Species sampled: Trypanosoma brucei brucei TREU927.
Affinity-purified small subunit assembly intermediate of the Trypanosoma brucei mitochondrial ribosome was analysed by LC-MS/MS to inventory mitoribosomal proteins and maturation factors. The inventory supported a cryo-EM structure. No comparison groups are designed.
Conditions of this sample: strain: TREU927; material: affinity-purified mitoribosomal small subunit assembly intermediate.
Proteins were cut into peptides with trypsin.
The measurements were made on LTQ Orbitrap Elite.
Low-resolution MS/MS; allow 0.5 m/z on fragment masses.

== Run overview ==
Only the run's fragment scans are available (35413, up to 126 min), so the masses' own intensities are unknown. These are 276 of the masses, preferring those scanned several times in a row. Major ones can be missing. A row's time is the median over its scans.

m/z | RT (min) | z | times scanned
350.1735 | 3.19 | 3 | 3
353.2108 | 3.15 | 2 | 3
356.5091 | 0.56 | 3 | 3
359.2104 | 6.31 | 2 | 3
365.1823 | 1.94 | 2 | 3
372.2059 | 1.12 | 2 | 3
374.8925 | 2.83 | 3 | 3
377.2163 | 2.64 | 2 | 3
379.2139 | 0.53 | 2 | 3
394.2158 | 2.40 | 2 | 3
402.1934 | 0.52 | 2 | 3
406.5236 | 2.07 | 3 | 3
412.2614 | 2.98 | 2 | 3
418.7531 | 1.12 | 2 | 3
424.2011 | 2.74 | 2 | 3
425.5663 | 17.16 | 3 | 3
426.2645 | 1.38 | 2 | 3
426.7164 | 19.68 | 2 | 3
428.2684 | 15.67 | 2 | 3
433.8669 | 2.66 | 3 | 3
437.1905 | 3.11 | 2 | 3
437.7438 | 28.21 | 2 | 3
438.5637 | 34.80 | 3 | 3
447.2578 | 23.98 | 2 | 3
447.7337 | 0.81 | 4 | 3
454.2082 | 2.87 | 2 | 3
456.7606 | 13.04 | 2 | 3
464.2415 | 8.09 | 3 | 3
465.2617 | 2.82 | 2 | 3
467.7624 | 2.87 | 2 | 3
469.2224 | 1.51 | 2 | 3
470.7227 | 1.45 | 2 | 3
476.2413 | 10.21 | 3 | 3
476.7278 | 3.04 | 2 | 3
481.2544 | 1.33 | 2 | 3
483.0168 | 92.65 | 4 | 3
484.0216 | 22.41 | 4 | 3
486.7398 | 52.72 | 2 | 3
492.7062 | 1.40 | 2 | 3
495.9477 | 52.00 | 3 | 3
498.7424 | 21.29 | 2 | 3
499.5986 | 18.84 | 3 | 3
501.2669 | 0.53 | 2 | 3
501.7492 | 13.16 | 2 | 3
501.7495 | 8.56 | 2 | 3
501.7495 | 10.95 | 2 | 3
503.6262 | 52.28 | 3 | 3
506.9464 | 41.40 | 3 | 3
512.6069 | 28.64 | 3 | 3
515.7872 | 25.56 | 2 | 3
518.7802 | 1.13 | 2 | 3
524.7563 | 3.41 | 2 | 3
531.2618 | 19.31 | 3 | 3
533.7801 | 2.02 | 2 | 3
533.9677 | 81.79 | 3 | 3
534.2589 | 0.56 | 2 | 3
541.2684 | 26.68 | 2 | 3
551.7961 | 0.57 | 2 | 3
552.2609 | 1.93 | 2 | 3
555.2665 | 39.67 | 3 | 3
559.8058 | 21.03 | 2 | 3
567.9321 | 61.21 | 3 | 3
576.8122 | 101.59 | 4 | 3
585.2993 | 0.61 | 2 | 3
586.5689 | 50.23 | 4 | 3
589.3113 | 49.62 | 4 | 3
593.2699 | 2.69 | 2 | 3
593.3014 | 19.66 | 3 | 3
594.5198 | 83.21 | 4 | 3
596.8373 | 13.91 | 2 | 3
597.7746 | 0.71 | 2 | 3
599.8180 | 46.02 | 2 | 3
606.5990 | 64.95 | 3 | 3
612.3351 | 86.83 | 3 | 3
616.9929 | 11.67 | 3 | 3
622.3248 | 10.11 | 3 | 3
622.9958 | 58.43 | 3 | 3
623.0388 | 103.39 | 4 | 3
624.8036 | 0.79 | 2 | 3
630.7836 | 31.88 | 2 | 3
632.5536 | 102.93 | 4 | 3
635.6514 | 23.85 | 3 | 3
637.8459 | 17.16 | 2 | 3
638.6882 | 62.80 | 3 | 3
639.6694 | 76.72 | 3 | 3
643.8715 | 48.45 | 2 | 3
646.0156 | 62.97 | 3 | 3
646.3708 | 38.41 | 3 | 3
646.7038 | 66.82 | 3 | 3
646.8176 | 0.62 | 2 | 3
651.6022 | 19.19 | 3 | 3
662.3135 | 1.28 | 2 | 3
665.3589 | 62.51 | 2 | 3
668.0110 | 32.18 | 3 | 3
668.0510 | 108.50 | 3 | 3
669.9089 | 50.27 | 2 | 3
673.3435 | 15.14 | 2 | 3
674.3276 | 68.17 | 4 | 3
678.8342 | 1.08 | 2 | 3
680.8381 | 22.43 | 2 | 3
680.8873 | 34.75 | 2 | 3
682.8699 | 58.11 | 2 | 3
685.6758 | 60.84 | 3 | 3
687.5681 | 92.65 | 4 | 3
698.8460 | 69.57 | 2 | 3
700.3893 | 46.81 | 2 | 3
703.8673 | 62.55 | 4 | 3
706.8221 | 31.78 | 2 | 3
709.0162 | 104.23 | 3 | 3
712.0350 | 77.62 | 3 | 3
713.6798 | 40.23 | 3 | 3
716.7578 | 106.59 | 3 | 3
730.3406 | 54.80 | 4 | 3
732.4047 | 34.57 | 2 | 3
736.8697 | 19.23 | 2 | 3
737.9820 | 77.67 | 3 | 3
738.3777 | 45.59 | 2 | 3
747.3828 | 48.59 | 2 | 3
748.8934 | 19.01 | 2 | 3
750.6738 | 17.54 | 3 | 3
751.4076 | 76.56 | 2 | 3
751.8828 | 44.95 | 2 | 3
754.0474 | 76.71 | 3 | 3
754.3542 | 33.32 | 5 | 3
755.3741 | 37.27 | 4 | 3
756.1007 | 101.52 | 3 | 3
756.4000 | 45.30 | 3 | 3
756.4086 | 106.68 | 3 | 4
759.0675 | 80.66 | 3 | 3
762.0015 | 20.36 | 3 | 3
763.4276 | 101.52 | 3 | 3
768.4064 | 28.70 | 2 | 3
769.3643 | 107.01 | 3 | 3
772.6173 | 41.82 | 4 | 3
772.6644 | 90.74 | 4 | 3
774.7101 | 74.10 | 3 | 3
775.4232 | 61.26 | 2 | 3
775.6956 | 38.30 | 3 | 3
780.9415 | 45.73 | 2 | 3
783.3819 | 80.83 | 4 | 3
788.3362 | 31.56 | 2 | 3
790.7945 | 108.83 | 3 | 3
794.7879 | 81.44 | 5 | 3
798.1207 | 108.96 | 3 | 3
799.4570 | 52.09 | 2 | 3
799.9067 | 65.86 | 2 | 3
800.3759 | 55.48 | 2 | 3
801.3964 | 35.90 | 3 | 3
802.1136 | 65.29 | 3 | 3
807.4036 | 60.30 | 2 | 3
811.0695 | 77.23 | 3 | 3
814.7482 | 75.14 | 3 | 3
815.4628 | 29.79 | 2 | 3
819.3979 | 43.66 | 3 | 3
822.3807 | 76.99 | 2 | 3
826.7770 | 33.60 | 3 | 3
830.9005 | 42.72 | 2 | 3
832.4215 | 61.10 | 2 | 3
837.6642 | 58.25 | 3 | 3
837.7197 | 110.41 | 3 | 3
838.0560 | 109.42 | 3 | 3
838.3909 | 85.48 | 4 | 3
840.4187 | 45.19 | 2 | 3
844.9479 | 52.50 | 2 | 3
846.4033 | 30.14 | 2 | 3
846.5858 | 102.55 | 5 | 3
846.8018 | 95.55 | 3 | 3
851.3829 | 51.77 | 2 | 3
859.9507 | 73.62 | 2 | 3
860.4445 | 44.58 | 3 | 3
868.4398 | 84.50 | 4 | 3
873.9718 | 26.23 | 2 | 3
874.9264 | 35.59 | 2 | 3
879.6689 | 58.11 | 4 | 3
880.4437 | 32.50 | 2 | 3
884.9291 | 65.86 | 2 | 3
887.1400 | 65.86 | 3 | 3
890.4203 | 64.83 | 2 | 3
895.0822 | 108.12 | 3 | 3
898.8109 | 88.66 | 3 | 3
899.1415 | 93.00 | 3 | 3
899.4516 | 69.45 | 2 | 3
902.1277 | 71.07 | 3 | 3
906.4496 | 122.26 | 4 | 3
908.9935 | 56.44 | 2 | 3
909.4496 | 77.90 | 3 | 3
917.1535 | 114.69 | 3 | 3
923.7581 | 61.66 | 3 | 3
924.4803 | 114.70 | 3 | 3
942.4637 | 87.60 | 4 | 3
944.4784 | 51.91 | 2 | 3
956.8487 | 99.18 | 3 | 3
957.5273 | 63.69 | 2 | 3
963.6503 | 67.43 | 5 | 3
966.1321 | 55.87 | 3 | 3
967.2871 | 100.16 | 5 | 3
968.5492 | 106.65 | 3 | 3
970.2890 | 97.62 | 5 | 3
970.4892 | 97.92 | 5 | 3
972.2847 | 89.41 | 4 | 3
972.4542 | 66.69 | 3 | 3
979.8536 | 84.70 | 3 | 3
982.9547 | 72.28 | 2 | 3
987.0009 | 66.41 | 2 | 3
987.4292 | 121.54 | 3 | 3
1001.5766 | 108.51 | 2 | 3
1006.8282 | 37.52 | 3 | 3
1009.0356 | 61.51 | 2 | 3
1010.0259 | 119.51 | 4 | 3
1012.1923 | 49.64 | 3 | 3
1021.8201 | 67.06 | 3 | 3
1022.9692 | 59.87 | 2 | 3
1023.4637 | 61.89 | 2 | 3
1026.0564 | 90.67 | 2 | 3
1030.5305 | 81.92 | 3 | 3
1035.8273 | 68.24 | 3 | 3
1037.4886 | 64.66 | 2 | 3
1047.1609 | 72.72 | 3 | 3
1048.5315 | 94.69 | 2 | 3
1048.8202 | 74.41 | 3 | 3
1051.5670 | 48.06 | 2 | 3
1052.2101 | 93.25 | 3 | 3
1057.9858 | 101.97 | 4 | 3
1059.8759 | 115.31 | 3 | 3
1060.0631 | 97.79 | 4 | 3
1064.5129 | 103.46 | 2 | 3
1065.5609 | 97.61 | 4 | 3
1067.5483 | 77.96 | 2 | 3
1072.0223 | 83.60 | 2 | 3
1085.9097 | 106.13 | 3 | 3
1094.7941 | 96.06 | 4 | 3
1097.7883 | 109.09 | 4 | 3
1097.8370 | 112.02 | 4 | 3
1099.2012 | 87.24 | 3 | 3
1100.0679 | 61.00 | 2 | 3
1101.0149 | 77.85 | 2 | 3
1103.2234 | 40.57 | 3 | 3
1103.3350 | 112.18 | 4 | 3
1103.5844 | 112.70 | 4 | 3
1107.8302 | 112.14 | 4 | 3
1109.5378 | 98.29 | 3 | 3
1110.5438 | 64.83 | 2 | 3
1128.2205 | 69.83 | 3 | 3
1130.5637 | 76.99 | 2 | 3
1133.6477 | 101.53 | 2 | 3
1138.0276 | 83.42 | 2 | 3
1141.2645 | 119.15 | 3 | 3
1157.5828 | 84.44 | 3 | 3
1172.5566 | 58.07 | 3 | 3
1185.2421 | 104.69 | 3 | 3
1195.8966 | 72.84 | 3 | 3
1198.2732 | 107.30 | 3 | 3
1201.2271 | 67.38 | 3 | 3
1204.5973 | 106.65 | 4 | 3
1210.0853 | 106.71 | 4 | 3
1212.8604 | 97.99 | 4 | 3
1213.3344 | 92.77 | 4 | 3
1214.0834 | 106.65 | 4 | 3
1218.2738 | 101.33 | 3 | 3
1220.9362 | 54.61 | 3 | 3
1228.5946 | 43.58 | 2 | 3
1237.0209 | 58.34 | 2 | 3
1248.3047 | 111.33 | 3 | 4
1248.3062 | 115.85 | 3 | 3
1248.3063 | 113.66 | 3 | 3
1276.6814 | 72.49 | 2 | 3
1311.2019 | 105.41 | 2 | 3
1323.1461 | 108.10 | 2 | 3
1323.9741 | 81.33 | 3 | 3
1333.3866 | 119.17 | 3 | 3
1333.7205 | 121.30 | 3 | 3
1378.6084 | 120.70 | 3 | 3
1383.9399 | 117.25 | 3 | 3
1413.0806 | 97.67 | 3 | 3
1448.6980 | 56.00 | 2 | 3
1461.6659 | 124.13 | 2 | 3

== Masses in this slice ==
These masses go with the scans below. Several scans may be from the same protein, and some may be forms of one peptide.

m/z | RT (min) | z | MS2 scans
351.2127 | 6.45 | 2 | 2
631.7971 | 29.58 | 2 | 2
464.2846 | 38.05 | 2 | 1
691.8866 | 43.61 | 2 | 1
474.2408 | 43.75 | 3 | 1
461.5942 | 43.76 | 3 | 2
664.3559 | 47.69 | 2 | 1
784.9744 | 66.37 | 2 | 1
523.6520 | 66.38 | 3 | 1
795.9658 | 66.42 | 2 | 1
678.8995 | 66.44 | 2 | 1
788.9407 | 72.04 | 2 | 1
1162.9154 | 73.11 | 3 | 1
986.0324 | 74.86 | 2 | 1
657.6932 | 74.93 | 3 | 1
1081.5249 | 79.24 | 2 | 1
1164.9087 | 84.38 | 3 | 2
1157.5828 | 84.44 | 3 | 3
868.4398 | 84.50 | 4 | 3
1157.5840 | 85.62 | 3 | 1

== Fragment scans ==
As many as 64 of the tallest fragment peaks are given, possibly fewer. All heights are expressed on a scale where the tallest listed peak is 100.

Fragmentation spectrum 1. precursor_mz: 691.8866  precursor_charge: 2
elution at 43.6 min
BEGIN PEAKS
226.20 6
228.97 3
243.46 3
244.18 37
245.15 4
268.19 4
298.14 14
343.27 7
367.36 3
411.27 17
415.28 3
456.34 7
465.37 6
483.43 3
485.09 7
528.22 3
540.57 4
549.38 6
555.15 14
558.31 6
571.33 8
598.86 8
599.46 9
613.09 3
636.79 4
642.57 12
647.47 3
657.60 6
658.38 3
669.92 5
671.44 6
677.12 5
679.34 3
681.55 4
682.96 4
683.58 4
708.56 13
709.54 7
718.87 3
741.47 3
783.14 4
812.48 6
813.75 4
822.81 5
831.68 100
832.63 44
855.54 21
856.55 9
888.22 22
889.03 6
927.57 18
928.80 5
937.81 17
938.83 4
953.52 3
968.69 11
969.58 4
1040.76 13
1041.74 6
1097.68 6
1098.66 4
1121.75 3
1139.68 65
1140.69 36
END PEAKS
Peak identities:
244.18: y2
343.27: y3
456.34: y4
571.33: y5
708.56: y6
855.54: y7
968.69: y8
1097.68: y9
549.38: y9(2+)
598.86: y10(2+)
642.57: y11(2+)
415.28: b4
528.22: b5
812.48: b7
927.57: b8
1040.76: b9
1139.68: b10
226.20: y2-18
268.19: b3-18
1121.75: b10-18
647.47: a6
682.96: prec-18(2+)
709.54: y6+i
856.55: y7+i
969.58: y8+i
1041.74: b9+i
1098.66: y9+i
1140.69: b10+i
Best match: VSVELFHDIVPK
Match probability: 99%
Source protein: Peptidyl-prolyl cis-trans isomerase (Tb07.28B13.640, Q57WF8)

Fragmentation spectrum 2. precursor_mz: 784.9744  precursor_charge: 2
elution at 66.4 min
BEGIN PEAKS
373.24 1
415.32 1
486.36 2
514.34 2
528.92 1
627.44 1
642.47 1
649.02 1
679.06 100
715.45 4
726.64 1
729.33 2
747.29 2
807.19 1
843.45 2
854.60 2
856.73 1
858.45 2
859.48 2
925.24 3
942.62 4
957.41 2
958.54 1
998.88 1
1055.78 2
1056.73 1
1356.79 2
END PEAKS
Peak identities:
715.45: y7
843.45: y8
942.62: y9
1356.79: y13
679.06: y13(2+)
514.34: b5
627.44: b6
854.60: b8
Best match: VIPGFIVQGGDILLK
Match probability: 99%
Source protein: Peptidyl-prolyl cis-trans isomerase (Tb07.28B13.640, Q57WF8)

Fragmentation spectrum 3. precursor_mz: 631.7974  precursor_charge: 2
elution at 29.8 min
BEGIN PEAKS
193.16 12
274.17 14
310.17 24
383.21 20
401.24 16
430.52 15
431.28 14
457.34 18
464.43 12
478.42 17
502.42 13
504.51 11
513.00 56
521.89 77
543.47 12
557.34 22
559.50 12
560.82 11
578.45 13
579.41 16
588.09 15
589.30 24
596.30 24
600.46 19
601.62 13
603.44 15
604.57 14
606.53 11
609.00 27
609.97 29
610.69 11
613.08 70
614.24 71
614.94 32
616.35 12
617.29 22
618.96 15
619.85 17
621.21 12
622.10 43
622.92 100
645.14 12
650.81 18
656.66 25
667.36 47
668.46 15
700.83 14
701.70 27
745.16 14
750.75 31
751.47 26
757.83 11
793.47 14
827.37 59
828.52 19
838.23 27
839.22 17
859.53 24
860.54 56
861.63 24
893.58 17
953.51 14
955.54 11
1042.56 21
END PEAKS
Peak identities:
310.17: y2
457.34: y3
667.36: y5
827.37: y6
955.54: y7
478.42: y7(2+)
1042.56: y8
521.89: y8(2+)
603.44: y9(2+)
596.30: b5
953.51: b8
193.16: a2
622.92: prec-18(2+)
668.46: y5+i
828.52: y6+i
Best match: GYSQC(cam)PLFYK
Match probability: 99%
Source protein: Peptidyl-prolyl cis-trans isomerase (Tb07.28B13.640, Q57WF8)

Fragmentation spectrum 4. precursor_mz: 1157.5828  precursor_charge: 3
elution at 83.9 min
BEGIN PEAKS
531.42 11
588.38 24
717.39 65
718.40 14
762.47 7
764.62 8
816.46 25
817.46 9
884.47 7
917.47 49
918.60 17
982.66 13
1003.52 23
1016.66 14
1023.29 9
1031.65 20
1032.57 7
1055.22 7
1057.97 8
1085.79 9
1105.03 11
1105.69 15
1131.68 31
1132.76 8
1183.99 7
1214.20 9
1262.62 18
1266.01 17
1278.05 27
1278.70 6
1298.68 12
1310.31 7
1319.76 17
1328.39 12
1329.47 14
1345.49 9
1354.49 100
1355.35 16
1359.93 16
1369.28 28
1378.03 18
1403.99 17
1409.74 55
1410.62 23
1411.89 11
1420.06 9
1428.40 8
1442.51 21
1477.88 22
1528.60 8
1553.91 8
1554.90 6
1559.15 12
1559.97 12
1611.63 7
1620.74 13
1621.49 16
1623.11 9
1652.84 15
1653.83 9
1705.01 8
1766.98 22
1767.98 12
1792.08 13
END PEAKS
Peak identities:
531.42: y5
588.38: y6
717.39: y7
816.46: y8
917.47: y9
1016.66: y10
1131.68: y11
1262.62: y12
1409.74: y13
1705.01: y16
1354.49: y24(2+)
1403.99: y25(2+)
1559.15: y27(2+)
1623.11: y28(2+)
764.62: b6
1553.91: b12
1652.84: b13
1766.98: b14
1031.65: b17(2+)
1105.03: b18(2+)
1278.05: b21(2+)
1328.39: b22(2+)
1378.03: b23(2+)
1442.51: b24(2+)
1528.60: b26(2+)
1620.74: b28(2+)
718.40: y7+i
817.46: y8+i
918.60: y9+i
1132.76: y11+i
1410.62: y13+i
1653.83: b13+i
1767.98: b14+i
Best match: ILQYFVPYERDEVNPVVFMDVTVEGDALGR
Match probability: 99%
Source protein: Peptidyl-prolyl cis-trans isomerase (Tb07.28B13.640, Q57WF8)

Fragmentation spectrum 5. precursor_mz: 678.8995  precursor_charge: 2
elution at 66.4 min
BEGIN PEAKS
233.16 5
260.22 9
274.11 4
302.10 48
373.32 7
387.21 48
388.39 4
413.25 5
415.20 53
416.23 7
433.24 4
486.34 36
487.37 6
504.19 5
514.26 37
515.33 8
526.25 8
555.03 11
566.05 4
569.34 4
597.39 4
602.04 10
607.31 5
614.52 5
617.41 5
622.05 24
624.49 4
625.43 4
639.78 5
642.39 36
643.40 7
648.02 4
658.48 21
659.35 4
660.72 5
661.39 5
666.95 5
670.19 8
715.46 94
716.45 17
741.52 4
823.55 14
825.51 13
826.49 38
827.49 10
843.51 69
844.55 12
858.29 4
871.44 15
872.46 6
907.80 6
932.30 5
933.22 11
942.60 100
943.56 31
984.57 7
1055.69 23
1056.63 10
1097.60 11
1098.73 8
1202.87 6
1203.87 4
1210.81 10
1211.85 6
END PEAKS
Compared with scan 2, this peptide measures about 212.15 Da lighter. Recurring here: that scan's y7, y8 and y9. Moved by the same mass: scan 2's b5 to 302.10 (b3 here), b6 to 415.20 (b4 here), b8 to 642.39 (b6 here).
Peak identities:
260.22: y2
373.32: y3
486.34: y4
658.48: y6
715.46: y7
843.51: y8
942.60: y9
1055.69: y10
1202.87: y11
602.04: y11(2+)
302.10: b3
415.20: b4
514.26: b5
642.39: b6
871.44: b9
984.57: b10
1097.60: b11
1210.81: b12
825.51: y8-18
826.49: y8-17
624.49: b6-18
625.43: b6-17
274.11: a3
670.19: prec-18(2+)
416.23: b4+i
487.37: y4+i
515.33: b5+i
643.40: b6+i
659.35: y6+i
716.45: y7+i
827.49: y8-17+i
844.55: y8+i
872.46: b9+i
943.56: y9+i
1056.63: y10+i
1098.73: b11+i
1203.87: y11+i
1211.85: b12+i
Best match: PGFIVQGGDILLK
Match probability: 99%
Source protein: Peptidyl-prolyl cis-trans isomerase (Tb07.28B13.640, Q57WF8)

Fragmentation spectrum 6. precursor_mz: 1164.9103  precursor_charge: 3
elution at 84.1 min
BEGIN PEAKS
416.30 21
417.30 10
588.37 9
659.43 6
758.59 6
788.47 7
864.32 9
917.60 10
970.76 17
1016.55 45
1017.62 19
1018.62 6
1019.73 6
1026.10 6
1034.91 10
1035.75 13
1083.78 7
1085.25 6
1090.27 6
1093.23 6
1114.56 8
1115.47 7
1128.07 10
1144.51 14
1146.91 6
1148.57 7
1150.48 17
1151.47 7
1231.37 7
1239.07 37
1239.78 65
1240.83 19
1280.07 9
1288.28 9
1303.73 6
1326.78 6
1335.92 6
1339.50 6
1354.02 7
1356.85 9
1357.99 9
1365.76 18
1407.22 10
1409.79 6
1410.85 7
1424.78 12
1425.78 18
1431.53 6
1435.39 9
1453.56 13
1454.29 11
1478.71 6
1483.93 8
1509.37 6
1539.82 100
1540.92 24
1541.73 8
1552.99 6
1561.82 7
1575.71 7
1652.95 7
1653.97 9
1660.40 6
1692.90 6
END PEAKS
Peak identities:
416.30: y4
588.37: y6
917.60: y9
1016.55: y10
1431.53: y13
864.32: y16(2+)
970.76: y18(2+)
1034.91: y19(2+)
1424.78: b11
1652.95: b13
1239.07: b20(2+)
1339.50: b22(2+)
1453.56: b24(2+)
1026.10: y19-18(2+)
1280.07: b21-18(2+) or b21-17(2+)
1017.62: y10+i
1653.97: b13+i
Best match: ILQYFVPYERDEVNPVVFMDVTVEGDALGR with a sodium ion in place of a proton (+21.982 Da); the site is not settled
Match probability: 40%
Source protein: Peptidyl-prolyl cis-trans isomerase (Tb07.28B13.640, Q57WF8), if the peptide is right

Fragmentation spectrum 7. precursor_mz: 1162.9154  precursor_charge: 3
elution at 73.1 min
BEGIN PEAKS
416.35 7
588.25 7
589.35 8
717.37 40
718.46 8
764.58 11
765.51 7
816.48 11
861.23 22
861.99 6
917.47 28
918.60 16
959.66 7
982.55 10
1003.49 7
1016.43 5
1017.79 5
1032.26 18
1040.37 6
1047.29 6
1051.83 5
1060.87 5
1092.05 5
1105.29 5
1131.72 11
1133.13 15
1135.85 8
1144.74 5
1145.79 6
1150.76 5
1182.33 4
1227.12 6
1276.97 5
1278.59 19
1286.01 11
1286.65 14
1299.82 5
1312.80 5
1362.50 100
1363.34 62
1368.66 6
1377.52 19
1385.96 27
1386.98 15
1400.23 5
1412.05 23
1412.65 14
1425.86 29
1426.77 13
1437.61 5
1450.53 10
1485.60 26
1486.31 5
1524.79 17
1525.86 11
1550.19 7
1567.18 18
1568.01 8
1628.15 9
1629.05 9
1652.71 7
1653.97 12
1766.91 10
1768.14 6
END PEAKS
Relative to scan 4, the neutral mass is about 16.00 Da heavier. Recurring here: that scan's b14, b18(2+), y6, y7, y8, y9, y10 and y11. Moved by the same mass, divided by the ion's charge: that scan's b21(2+) to 1286.01, b23(2+) to 1385.96, b24(2+) to 1450.53, y12 to 1278.59, y13 to 1425.86.
Peak identities:
416.35: y4
588.25: y6
717.37: y7
816.48: y8
917.47: y9
1016.43: y10
1131.72: y11
1278.59: y12
1425.86: y13
1524.79: y14
861.23: y16(2+)
1032.26: y19(2+)
1362.50: y24(2+)
1412.05: y25(2+)
1485.60: y26(2+)
1567.18: y27(2+)
764.58: b6
1652.71: b13
1766.91: b14
1105.29: b18(2+)
1286.01: b21(2+)
1385.96: b23(2+)
1450.53: b24(2+)
1628.15: b28(2+)
1227.12: b20-18(2+)
718.46: y7+i
765.51: b6+i
918.60: y9+i
1426.77: y13+i
1525.86: y14+i
Best match: ILQYFVPYERDEVNPVVFM(ox)DVTVEGDALGR
Match probability: 99%
Source protein: Peptidyl-prolyl cis-trans isomerase (Tb07.28B13.640, Q57WF8)

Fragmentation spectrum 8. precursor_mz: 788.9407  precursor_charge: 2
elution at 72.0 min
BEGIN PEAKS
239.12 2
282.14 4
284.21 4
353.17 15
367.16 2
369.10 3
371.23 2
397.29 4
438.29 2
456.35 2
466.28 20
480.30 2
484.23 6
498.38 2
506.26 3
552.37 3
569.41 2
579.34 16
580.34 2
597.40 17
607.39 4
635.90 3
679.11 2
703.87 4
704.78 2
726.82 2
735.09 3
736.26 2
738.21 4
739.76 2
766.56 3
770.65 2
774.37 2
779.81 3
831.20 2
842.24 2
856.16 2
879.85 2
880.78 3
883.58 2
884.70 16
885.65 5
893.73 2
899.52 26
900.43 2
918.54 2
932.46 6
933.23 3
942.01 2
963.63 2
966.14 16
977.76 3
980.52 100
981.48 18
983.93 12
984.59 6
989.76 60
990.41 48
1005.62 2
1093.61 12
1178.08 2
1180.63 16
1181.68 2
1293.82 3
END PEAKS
Peak identities:
506.26: y4
607.39: y5
980.52: y8
1093.61: y9
1180.63: y10
1293.82: y11
703.87: y12(2+)
284.21: b3
397.29: b4
484.23: b5
597.40: b6
466.28: b5-18
579.34: b6-18
569.41: a6
580.34: b6-18+i
981.48: y8+i
1181.68: y10+i
Best match: VALLSLPFETSMIR
Match probability: 99%
Source protein: Pentapeptide repeat-containing protein (Tb10.6k15.3060, Q38AK5)

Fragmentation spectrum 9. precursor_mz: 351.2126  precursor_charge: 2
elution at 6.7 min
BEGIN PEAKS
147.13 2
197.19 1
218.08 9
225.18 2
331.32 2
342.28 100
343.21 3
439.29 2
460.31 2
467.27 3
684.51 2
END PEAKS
Peak identities:
147.13: y1
218.08: y2
331.32: y3
467.27: b5-17
342.28: prec-18(2+)
Best match: AAVELAK
Match probability: 80%

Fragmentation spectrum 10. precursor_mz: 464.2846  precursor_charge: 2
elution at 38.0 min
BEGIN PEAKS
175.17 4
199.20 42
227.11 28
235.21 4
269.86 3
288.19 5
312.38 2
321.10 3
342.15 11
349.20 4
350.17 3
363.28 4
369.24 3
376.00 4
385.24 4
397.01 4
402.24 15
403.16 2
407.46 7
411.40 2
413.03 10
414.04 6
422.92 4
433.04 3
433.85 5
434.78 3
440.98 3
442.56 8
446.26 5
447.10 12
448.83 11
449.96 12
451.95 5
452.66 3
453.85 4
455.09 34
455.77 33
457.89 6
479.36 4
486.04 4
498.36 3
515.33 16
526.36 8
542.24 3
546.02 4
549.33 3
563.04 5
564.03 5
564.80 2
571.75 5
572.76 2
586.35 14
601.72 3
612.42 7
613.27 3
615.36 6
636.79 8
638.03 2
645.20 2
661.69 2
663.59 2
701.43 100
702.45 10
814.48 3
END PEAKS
Peak identities:
175.17: y1
288.19: y2
402.24: y3
515.33: y4
586.35: y5
701.43: y6
814.48: y7
227.11: b2
342.15: b3
526.36: b5
199.20: a2
455.09: prec-18(2+)
403.16: y3+i
702.45: y6+i
Best match: LLDALNLR
Match probability: 99%
Source protein: Pentapeptide repeat-containing protein (Tb10.6k15.3060, Q38AK5)

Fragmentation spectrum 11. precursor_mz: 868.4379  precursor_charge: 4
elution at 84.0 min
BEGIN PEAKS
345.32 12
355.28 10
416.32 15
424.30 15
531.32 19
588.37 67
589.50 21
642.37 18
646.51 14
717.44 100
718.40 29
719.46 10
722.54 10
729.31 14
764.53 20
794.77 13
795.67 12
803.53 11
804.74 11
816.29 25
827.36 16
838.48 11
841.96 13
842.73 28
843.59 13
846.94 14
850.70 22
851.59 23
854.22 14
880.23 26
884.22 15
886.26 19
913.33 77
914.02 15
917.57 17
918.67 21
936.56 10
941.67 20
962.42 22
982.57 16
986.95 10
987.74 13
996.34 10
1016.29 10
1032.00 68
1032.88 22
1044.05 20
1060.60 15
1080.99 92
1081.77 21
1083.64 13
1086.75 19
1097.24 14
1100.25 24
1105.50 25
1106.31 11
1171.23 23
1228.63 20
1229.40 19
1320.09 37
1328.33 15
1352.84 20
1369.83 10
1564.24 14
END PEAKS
The same neutral mass as scan 4, in a different charge state and at about the same time. Shared peaks include scan 4's b17(2+), b18(2+), b22(2+), y5, y6, y7, y8 and y9.
Peak identities:
345.32: y3
416.32: y4
531.32: y5
588.37: y6
717.44: y7
816.29: y8
917.57: y9
804.74: y15(2+)
355.28: b3
764.53: b6
884.22: b14(2+)
1032.00: b17(2+)
1105.50: b18(2+)
1328.33: b22(2+)
1564.24: b27(2+)
589.50: y6+i
718.40: y7+i
Best match: ILQYFVPYERDEVNPVVFMDVTVEGDALGR
Match probability: 99%
Source protein: Peptidyl-prolyl cis-trans isomerase (Tb07.28B13.640, Q57WF8)

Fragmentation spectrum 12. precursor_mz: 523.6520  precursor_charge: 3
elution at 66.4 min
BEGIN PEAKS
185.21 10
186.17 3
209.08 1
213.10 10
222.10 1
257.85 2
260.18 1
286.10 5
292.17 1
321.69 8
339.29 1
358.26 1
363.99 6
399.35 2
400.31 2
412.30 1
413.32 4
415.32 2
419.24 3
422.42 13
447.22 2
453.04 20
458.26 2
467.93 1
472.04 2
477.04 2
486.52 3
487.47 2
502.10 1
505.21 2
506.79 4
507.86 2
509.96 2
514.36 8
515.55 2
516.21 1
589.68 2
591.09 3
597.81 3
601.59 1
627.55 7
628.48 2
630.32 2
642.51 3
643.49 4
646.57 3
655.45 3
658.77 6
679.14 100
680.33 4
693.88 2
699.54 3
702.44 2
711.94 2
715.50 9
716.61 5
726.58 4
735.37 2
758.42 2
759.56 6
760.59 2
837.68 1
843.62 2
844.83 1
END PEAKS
Same neutral mass as scan 2, at another charge and at about the same time. The peaks in common include that scan's b5, b6, y7 and y13(2+).
Peak identities:
486.52: y4
715.50: y7
422.42: y8(2+)
472.04: y9(2+)
679.14: y13(2+)
213.10: b2
514.36: b5
627.55: b6
726.58: b7
363.99: b7(2+)
655.45: b13(2+)
185.21: a2
515.55: b5+i
628.48: b6+i
716.61: y7+i
Best match: VIPGFIVQGGDILLK
Match probability: 99%
Source protein: Peptidyl-prolyl cis-trans isomerase (Tb07.28B13.640, Q57WF8)

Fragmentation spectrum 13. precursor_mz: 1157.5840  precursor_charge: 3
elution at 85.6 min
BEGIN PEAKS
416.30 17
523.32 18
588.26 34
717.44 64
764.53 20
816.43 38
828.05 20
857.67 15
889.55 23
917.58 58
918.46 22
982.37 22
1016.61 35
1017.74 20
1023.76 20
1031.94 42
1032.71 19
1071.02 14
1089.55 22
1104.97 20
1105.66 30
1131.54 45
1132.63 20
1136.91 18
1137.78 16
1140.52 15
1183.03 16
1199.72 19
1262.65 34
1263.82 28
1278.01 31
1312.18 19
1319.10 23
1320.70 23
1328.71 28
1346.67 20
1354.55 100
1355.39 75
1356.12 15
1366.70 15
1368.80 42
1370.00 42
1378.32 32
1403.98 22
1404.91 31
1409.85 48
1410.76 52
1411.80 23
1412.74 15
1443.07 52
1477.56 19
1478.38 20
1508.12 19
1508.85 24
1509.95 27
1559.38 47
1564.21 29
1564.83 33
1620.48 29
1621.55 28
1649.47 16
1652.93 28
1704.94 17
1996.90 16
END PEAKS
Same precursor as scan 4, but 2 min later. Recurring here: scan 4's y9, y10, y11, y12, y13, y16, y24(2+) and y25(2+).
Peak identities:
416.30: y4
588.26: y6
717.44: y7
816.43: y8
917.58: y9
1016.61: y10
1131.54: y11
1262.65: y12
1409.85: y13
1508.85: y14
1704.94: y16
1354.55: y24(2+)
1403.98: y25(2+)
1477.56: y26(2+)
764.53: b6
1652.93: b13
982.37: b16(2+)
1031.94: b17(2+)
1104.97: b18(2+)
1278.01: b21(2+)
1564.21: b27(2+)
1620.48: b28(2+)
1368.80: b23-18(2+)
918.46: y9+i
1017.74: y10+i
1132.63: y11+i
1263.82: y12+i
1410.76: y13+i
1509.95: y14+i
Best match: ILQYFVPYERDEVNPVVFMDVTVEGDALGR
Match probability: 99%
Source protein: Peptidyl-prolyl cis-trans isomerase (Tb07.28B13.640, Q57WF8)

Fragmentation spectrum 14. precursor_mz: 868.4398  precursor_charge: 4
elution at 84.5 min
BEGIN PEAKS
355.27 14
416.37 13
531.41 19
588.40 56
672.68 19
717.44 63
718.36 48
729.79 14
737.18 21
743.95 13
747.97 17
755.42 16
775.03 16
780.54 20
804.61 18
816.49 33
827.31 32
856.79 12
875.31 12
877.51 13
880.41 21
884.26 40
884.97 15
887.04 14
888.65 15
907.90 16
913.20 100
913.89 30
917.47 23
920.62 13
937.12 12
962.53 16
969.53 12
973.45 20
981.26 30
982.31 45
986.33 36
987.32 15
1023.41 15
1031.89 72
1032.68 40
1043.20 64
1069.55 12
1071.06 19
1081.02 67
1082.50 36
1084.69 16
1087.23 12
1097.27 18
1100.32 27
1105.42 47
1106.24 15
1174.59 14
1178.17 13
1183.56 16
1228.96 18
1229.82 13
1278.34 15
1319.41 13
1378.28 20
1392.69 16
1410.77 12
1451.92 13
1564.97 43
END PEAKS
The same neutral mass as scan 13, in a different charge state. Shared peaks include scan 13's b16(2+), b17(2+), b18(2+), y4, y6, y7, y8 and y9.
Peak identities:
416.37: y4
531.41: y5
588.40: y6
717.44: y7
816.49: y8
917.47: y9
804.61: y15(2+)
1082.50: y28(3+)
355.27: b3
827.31: b13(2+)
884.26: b14(2+)
982.31: b16(2+)
1031.89: b17(2+)
1105.42: b18(2+)
1392.69: y13-17
1319.41: b22-18(2+)
Best match: ILQYFVPYERDEVNPVVFMDVTVEGDALGR
Match probability: 90%
Source protein: Peptidyl-prolyl cis-trans isomerase (Tb07.28B13.640, Q57WF8)

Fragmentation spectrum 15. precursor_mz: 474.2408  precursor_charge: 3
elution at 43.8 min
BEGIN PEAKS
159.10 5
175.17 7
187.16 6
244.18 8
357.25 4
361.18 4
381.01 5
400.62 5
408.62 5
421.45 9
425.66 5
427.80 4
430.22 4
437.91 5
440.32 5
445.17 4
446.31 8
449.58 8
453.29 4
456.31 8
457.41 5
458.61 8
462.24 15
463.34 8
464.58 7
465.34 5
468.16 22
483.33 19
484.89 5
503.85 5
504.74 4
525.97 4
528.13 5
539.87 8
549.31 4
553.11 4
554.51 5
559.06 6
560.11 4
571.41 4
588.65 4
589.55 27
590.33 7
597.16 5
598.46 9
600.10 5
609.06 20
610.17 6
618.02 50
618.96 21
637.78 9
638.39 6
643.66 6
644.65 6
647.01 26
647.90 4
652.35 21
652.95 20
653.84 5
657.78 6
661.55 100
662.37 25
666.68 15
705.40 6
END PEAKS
Peak identities: none made
Best match: no confident match

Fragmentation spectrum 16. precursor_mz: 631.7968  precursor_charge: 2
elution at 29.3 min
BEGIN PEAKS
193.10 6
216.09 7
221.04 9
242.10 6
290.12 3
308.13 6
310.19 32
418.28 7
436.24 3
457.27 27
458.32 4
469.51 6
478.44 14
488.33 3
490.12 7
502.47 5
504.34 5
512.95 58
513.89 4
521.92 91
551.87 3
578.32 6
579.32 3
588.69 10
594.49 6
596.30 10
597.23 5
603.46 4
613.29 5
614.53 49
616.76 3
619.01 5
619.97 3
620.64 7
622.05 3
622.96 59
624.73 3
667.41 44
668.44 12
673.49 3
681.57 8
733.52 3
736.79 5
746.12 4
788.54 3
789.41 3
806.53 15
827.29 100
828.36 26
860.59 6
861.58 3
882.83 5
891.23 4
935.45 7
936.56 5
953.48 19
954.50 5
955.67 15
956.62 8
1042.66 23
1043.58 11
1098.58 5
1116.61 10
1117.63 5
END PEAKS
Same precursor as scan 3. Recurring here: that scan's y3, y5, y6, y7, y7(2+), y8, y8(2+) and y9(2+).
Peak identities:
310.19: y2
457.27: y3
667.41: y5
827.29: y6
955.67: y7
478.44: y7(2+)
1042.66: y8
521.92: y8(2+)
603.46: y9(2+)
221.04: b2
308.13: b3
436.24: b4
596.30: b5
806.53: b7
953.48: b8
1116.61: b9
512.95: y8-18(2+)
290.12: b3-18
418.28: b4-18
578.32: b5-18
788.54: b7-18
789.41: b7-17
935.45: b8-18
1098.58: b9-18
193.10: a2
622.96: prec-18(2+)
458.32: y3+i
668.44: y5+i
828.36: y6+i
954.50: b8+i
956.62: y7+i
1043.58: y8+i
1117.63: b9+i
Best match: GYSQC(cam)PLFYK
Match probability: 99%
Source protein: Peptidyl-prolyl cis-trans isomerase (Tb07.28B13.640, Q57WF8)

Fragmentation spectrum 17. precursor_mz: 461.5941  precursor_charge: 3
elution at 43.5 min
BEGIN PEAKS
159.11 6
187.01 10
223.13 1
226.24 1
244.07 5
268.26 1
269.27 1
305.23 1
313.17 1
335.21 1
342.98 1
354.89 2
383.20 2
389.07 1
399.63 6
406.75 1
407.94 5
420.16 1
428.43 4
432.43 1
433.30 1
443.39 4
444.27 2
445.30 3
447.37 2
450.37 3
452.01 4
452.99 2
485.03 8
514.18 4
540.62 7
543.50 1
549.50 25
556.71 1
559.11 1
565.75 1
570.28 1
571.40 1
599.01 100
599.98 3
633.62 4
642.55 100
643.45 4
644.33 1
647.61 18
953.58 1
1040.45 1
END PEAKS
Same neutral mass as scan 1, at another charge and at about the same time. Shared peaks include that scan's y2, y9(2+), y10(2+) and y11(2+).
Peak identities:
244.07: y2
354.89: y6(2+)
428.43: y7(2+)
485.03: y8(2+)
549.50: y9(2+)
599.01: y10(2+)
399.63: y10(3+)
642.55: y11(2+)
187.01: b2
159.11: a2
Best match: VSVELFHDIVPK
Match probability: 99%
Source protein: Peptidyl-prolyl cis-trans isomerase (Tb07.28B13.640, Q57WF8)

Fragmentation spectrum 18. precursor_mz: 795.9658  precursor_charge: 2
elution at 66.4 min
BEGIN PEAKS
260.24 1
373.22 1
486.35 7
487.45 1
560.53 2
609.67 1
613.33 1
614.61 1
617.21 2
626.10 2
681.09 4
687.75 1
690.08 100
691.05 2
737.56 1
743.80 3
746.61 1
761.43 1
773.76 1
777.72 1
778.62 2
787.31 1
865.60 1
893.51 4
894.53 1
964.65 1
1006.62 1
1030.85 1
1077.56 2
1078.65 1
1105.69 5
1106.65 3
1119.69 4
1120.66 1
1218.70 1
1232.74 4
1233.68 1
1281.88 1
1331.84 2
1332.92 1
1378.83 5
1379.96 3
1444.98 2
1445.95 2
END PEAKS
Against scan 5, this peptide measures about 234.13 Da heavier. Recurring here: scan 5's y2. Moved by the same mass: that scan's b9 to 1105.69 (b11 here), b10 to 1218.70 (b12 here), b11 to 1331.84 (b13 here).
Peak identities:
260.24: y2
1378.83: y13
690.08: y13(2+)
1105.69: b11
1218.70: b12
1331.84: b13
681.09: y13-18(2+)
893.51: b9-18
1106.65: b11+i
1332.92: b13+i
1379.96: y13+i
Best match: VIPGFIVQGGDILLK plus a sodium ion in place of a proton (+21.982 Da), site not determined
Match probability: 90%
Source protein: Peptidyl-prolyl cis-trans isomerase (Tb07.28B13.640, Q57WF8)

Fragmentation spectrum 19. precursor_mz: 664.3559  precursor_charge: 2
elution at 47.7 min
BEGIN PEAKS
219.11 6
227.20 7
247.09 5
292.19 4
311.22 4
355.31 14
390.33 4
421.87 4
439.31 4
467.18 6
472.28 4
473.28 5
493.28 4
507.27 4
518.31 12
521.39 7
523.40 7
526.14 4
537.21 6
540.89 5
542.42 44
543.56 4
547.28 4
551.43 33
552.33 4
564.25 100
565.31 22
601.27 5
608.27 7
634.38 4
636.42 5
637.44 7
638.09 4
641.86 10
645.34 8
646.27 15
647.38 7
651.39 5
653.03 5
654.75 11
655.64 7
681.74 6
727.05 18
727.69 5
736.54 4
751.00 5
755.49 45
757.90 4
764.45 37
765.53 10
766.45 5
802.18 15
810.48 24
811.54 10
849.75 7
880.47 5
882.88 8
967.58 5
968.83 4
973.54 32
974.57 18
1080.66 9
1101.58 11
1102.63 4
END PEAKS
Peak identities:
467.18: y3
564.25: y4
810.48: y6
973.54: y7
1101.58: y8
551.43: y8(2+)
227.20: b2
355.31: b3
518.31: b4
764.45: b6
547.28: y4-17
645.34: y5-18
646.27: y5-17
542.42: y8-18(2+)
637.44: a5
565.31: y4+i
765.53: b6+i
811.54: y6+i
974.57: y7+i
1102.63: y8+i
Best match: ILQYFVPYER
Match probability: 99%
Source protein: Peptidyl-prolyl cis-trans isomerase (Tb07.28B13.640, Q57WF8)

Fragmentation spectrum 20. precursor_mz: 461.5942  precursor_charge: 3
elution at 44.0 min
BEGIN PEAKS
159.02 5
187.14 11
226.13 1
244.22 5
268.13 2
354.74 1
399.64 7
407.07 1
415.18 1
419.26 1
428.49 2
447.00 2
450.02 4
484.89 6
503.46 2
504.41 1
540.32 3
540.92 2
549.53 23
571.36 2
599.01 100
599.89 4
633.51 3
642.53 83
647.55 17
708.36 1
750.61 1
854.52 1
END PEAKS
The same precursor as scan 17. Shared peaks include scan 17's b2, y2, y7(2+), y8(2+), y9(2+), y10(2+), y10(3+) and y11(2+).
Peak identities:
244.22: y2
428.49: y7(2+)
484.89: y8(2+)
549.53: y9(2+)
599.01: y10(2+)
399.64: y10(3+)
642.53: y11(2+)
187.14: b2
540.32: y9-18(2+)
633.51: y11-18(2+)
159.02: a2
Best match: VSVELFHDIVPK
Match probability: 99%
Source protein: Peptidyl-prolyl cis-trans isomerase (Tb07.28B13.640, Q57WF8)

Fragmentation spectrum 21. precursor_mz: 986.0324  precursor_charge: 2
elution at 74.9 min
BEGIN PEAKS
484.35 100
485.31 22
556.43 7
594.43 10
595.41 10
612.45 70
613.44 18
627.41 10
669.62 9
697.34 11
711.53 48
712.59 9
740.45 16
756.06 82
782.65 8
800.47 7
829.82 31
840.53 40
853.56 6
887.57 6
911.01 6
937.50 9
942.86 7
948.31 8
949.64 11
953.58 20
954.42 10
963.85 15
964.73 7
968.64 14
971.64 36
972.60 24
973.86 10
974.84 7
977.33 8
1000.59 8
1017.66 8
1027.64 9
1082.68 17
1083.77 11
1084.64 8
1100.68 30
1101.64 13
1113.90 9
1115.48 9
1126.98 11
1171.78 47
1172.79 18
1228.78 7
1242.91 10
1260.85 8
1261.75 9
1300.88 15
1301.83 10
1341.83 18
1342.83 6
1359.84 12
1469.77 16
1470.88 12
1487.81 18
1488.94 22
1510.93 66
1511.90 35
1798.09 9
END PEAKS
Peak identities:
484.35: y4
612.45: y5
711.53: y6
840.53: y7
971.64: y8
1100.68: y9
1171.78: y10
1300.88: y11
1510.93: y13
756.06: y13(2+)
829.82: y14(2+)
800.47: b7
1000.59: b9
1260.85: b11
1359.84: b12
1487.81: b13
594.43: y5-18
953.58: y8-18
1082.68: y9-18
782.65: b7-18
853.56: b8-18
1341.83: b12-18
1469.77: b13-18
977.33: prec-18(2+)
485.31: y4+i
613.44: y5+i
712.59: y6+i
954.42: y8-18+i
972.60: y8+i
1083.77: y9-18+i
1101.64: y9+i
1172.79: y10+i
1301.83: y11+i
1342.83: b12-18+i
1470.88: b13-18+i
1511.90: y13+i
Best match: LLSFPLEAEMEVQPLVR
Match probability: 99%
Source protein: Pentapeptide repeat-containing protein (Tb10.6k15.3060, Q38AK5)

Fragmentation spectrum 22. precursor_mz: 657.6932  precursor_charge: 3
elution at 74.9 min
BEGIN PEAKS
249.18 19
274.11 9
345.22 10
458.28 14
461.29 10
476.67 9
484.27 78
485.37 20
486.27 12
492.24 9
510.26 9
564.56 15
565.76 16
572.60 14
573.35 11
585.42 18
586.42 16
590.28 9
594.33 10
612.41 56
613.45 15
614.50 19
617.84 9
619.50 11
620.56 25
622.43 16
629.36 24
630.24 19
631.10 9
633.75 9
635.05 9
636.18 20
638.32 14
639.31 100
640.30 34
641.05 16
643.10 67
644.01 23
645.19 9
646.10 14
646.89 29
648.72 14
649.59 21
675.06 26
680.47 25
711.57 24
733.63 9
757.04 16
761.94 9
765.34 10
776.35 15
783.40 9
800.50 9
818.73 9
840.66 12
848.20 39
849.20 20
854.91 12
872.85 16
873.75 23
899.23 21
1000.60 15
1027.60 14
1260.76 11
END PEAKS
The same neutral mass as scan 21, in a different charge state and at about the same time. Recurring here: that scan's b7, b9, b11, y4, y5 and y6.
Peak identities:
274.11: y2
484.27: y4
612.41: y5
711.57: y6
872.85: y15(2+)
461.29: b4
800.50: b7
1000.60: b9
1260.76: b11
680.47: b12(2+)
899.23: b16(2+)
594.33: y5-18
840.66: y7 or b15-18(2+)
485.37: y4+i
613.45: y5+i
Best match: LLSFPLEAEMEVQPLVR
Match probability: 99%
Source protein: Pentapeptide repeat-containing protein (Tb10.6k15.3060, Q38AK5)

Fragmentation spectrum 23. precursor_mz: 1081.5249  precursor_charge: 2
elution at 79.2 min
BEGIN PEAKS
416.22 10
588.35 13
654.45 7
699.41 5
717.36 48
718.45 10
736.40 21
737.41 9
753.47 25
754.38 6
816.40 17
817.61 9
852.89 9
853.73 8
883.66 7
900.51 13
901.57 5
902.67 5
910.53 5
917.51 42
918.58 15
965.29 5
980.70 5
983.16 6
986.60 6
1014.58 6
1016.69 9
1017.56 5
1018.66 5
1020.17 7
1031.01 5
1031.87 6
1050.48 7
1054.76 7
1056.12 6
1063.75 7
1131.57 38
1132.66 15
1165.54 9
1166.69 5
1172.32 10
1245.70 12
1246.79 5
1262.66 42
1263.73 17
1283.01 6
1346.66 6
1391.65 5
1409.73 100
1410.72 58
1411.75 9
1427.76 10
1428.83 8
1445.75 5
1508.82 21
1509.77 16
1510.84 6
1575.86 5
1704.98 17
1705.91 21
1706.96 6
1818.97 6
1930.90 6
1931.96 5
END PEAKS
Compared with scan 11, this peptide measures about 1308.69 Da lighter. Recurring here: that scan's y4, y6, y7, y8 and y9.
Peak identities:
416.22: y4
588.35: y6
717.36: y7
816.40: y8
917.51: y9
1016.69: y10
1131.57: y11
1262.66: y12
1409.73: y13
1508.82: y14
1704.98: y16
852.89: y16(2+)
1818.97: y17
654.45: b6
753.47: b7
900.51: b8
1245.70: b11
1346.66: b12
1445.75: b13
1930.90: b18
699.41: y7-18
1391.65: y13-18
736.40: b7-17
1014.58: b9-17
1427.76: b13-18
718.45: y7+i
737.41: b7-17+i
754.38: b7+i
901.57: b8+i
918.58: y9+i
1017.56: y10+i
1132.66: y11+i
1246.79: b11+i
1263.73: y12+i
1410.72: y13+i
1428.83: b13-18+i
1509.77: y14+i
1705.91: y16+i
1931.96: b18+i
Best match: DEVNPVVFMDVTVEGDALGR
Match probability: 99%
Source protein: Peptidyl-prolyl cis-trans isomerase (Tb07.28B13.640, Q57WF8)

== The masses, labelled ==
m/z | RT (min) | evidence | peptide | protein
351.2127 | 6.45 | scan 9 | AAVELAK (uncertain) | -
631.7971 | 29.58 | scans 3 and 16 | GYSQC(cam)PLFYK | Tb07.28B13.640
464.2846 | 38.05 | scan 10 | LLDALNLR | Pentapeptide repeat-containing protein (Q38AK5)
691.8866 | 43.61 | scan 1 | VSVELFHDIVPK | Tb07.28B13.640
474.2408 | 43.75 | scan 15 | unknown | -
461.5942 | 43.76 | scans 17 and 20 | VSVELFHDIVPK | Tb07.28B13.640
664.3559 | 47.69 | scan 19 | ILQYFVPYER | Tb07.28B13.640
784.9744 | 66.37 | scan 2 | VIPGFIVQGGDILLK | Tb07.28B13.640
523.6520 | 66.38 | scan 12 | VIPGFIVQGGDILLK | Tb07.28B13.640
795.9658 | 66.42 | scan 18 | VIPGFIVQGGDILLK and a sodium ion in place of a proton (+21.982 Da), position not fixed by the fragments | Tb07.28B13.640
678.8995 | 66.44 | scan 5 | PGFIVQGGDILLK | Tb07.28B13.640
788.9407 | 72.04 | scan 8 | VALLSLPFETSMIR | Pentapeptide repeat-containing protein (Q38AK5)
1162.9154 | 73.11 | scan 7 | ILQYFVPYERDEVNPVVFM(ox)DVTVEGDALGR | Tb07.28B13.640
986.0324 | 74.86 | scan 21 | LLSFPLEAEMEVQPLVR | Pentapeptide repeat-containing protein (Q38AK5)
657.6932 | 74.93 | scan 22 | LLSFPLEAEMEVQPLVR | Pentapeptide repeat-containing protein (Q38AK5)
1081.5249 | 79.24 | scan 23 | DEVNPVVFMDVTVEGDALGR | Tb07.28B13.640
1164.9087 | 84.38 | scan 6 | ILQYFVPYERDEVNPVVFMDVTVEGDALGR plus a sodium ion in place of a proton (+21.982 Da), site not determined (only a guess) | Tb07.28B13.640, if the peptide is right
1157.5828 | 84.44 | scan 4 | ILQYFVPYERDEVNPVVFMDVTVEGDALGR | Tb07.28B13.640
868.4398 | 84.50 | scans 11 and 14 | ILQYFVPYERDEVNPVVFMDVTVEGDALGR | Tb07.28B13.640
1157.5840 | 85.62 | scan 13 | ILQYFVPYERDEVNPVVFMDVTVEGDALGR | Tb07.28B13.640

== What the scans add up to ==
- Scans 1, 2, 3, 4, 5, 7, 11, 12, 13, 14, 16, 17, 18, 19, 20 and 23: 7 peptides of Peptidyl-prolyl cis-trans isomerase (Tb07.28B13.640, Q57WF8). These scans cover residues 15-56, 70-79 and 86-100 of its 231 residues. Scan 6 may belong here too.
- Scans 8, 10, 21 and 22: 3 peptides of Pentapeptide repeat-containing protein (Tb10.6k15.3060, Q38AK5). These scans cover residues 13-20, 23-36 and 61-77 of its 279 residues.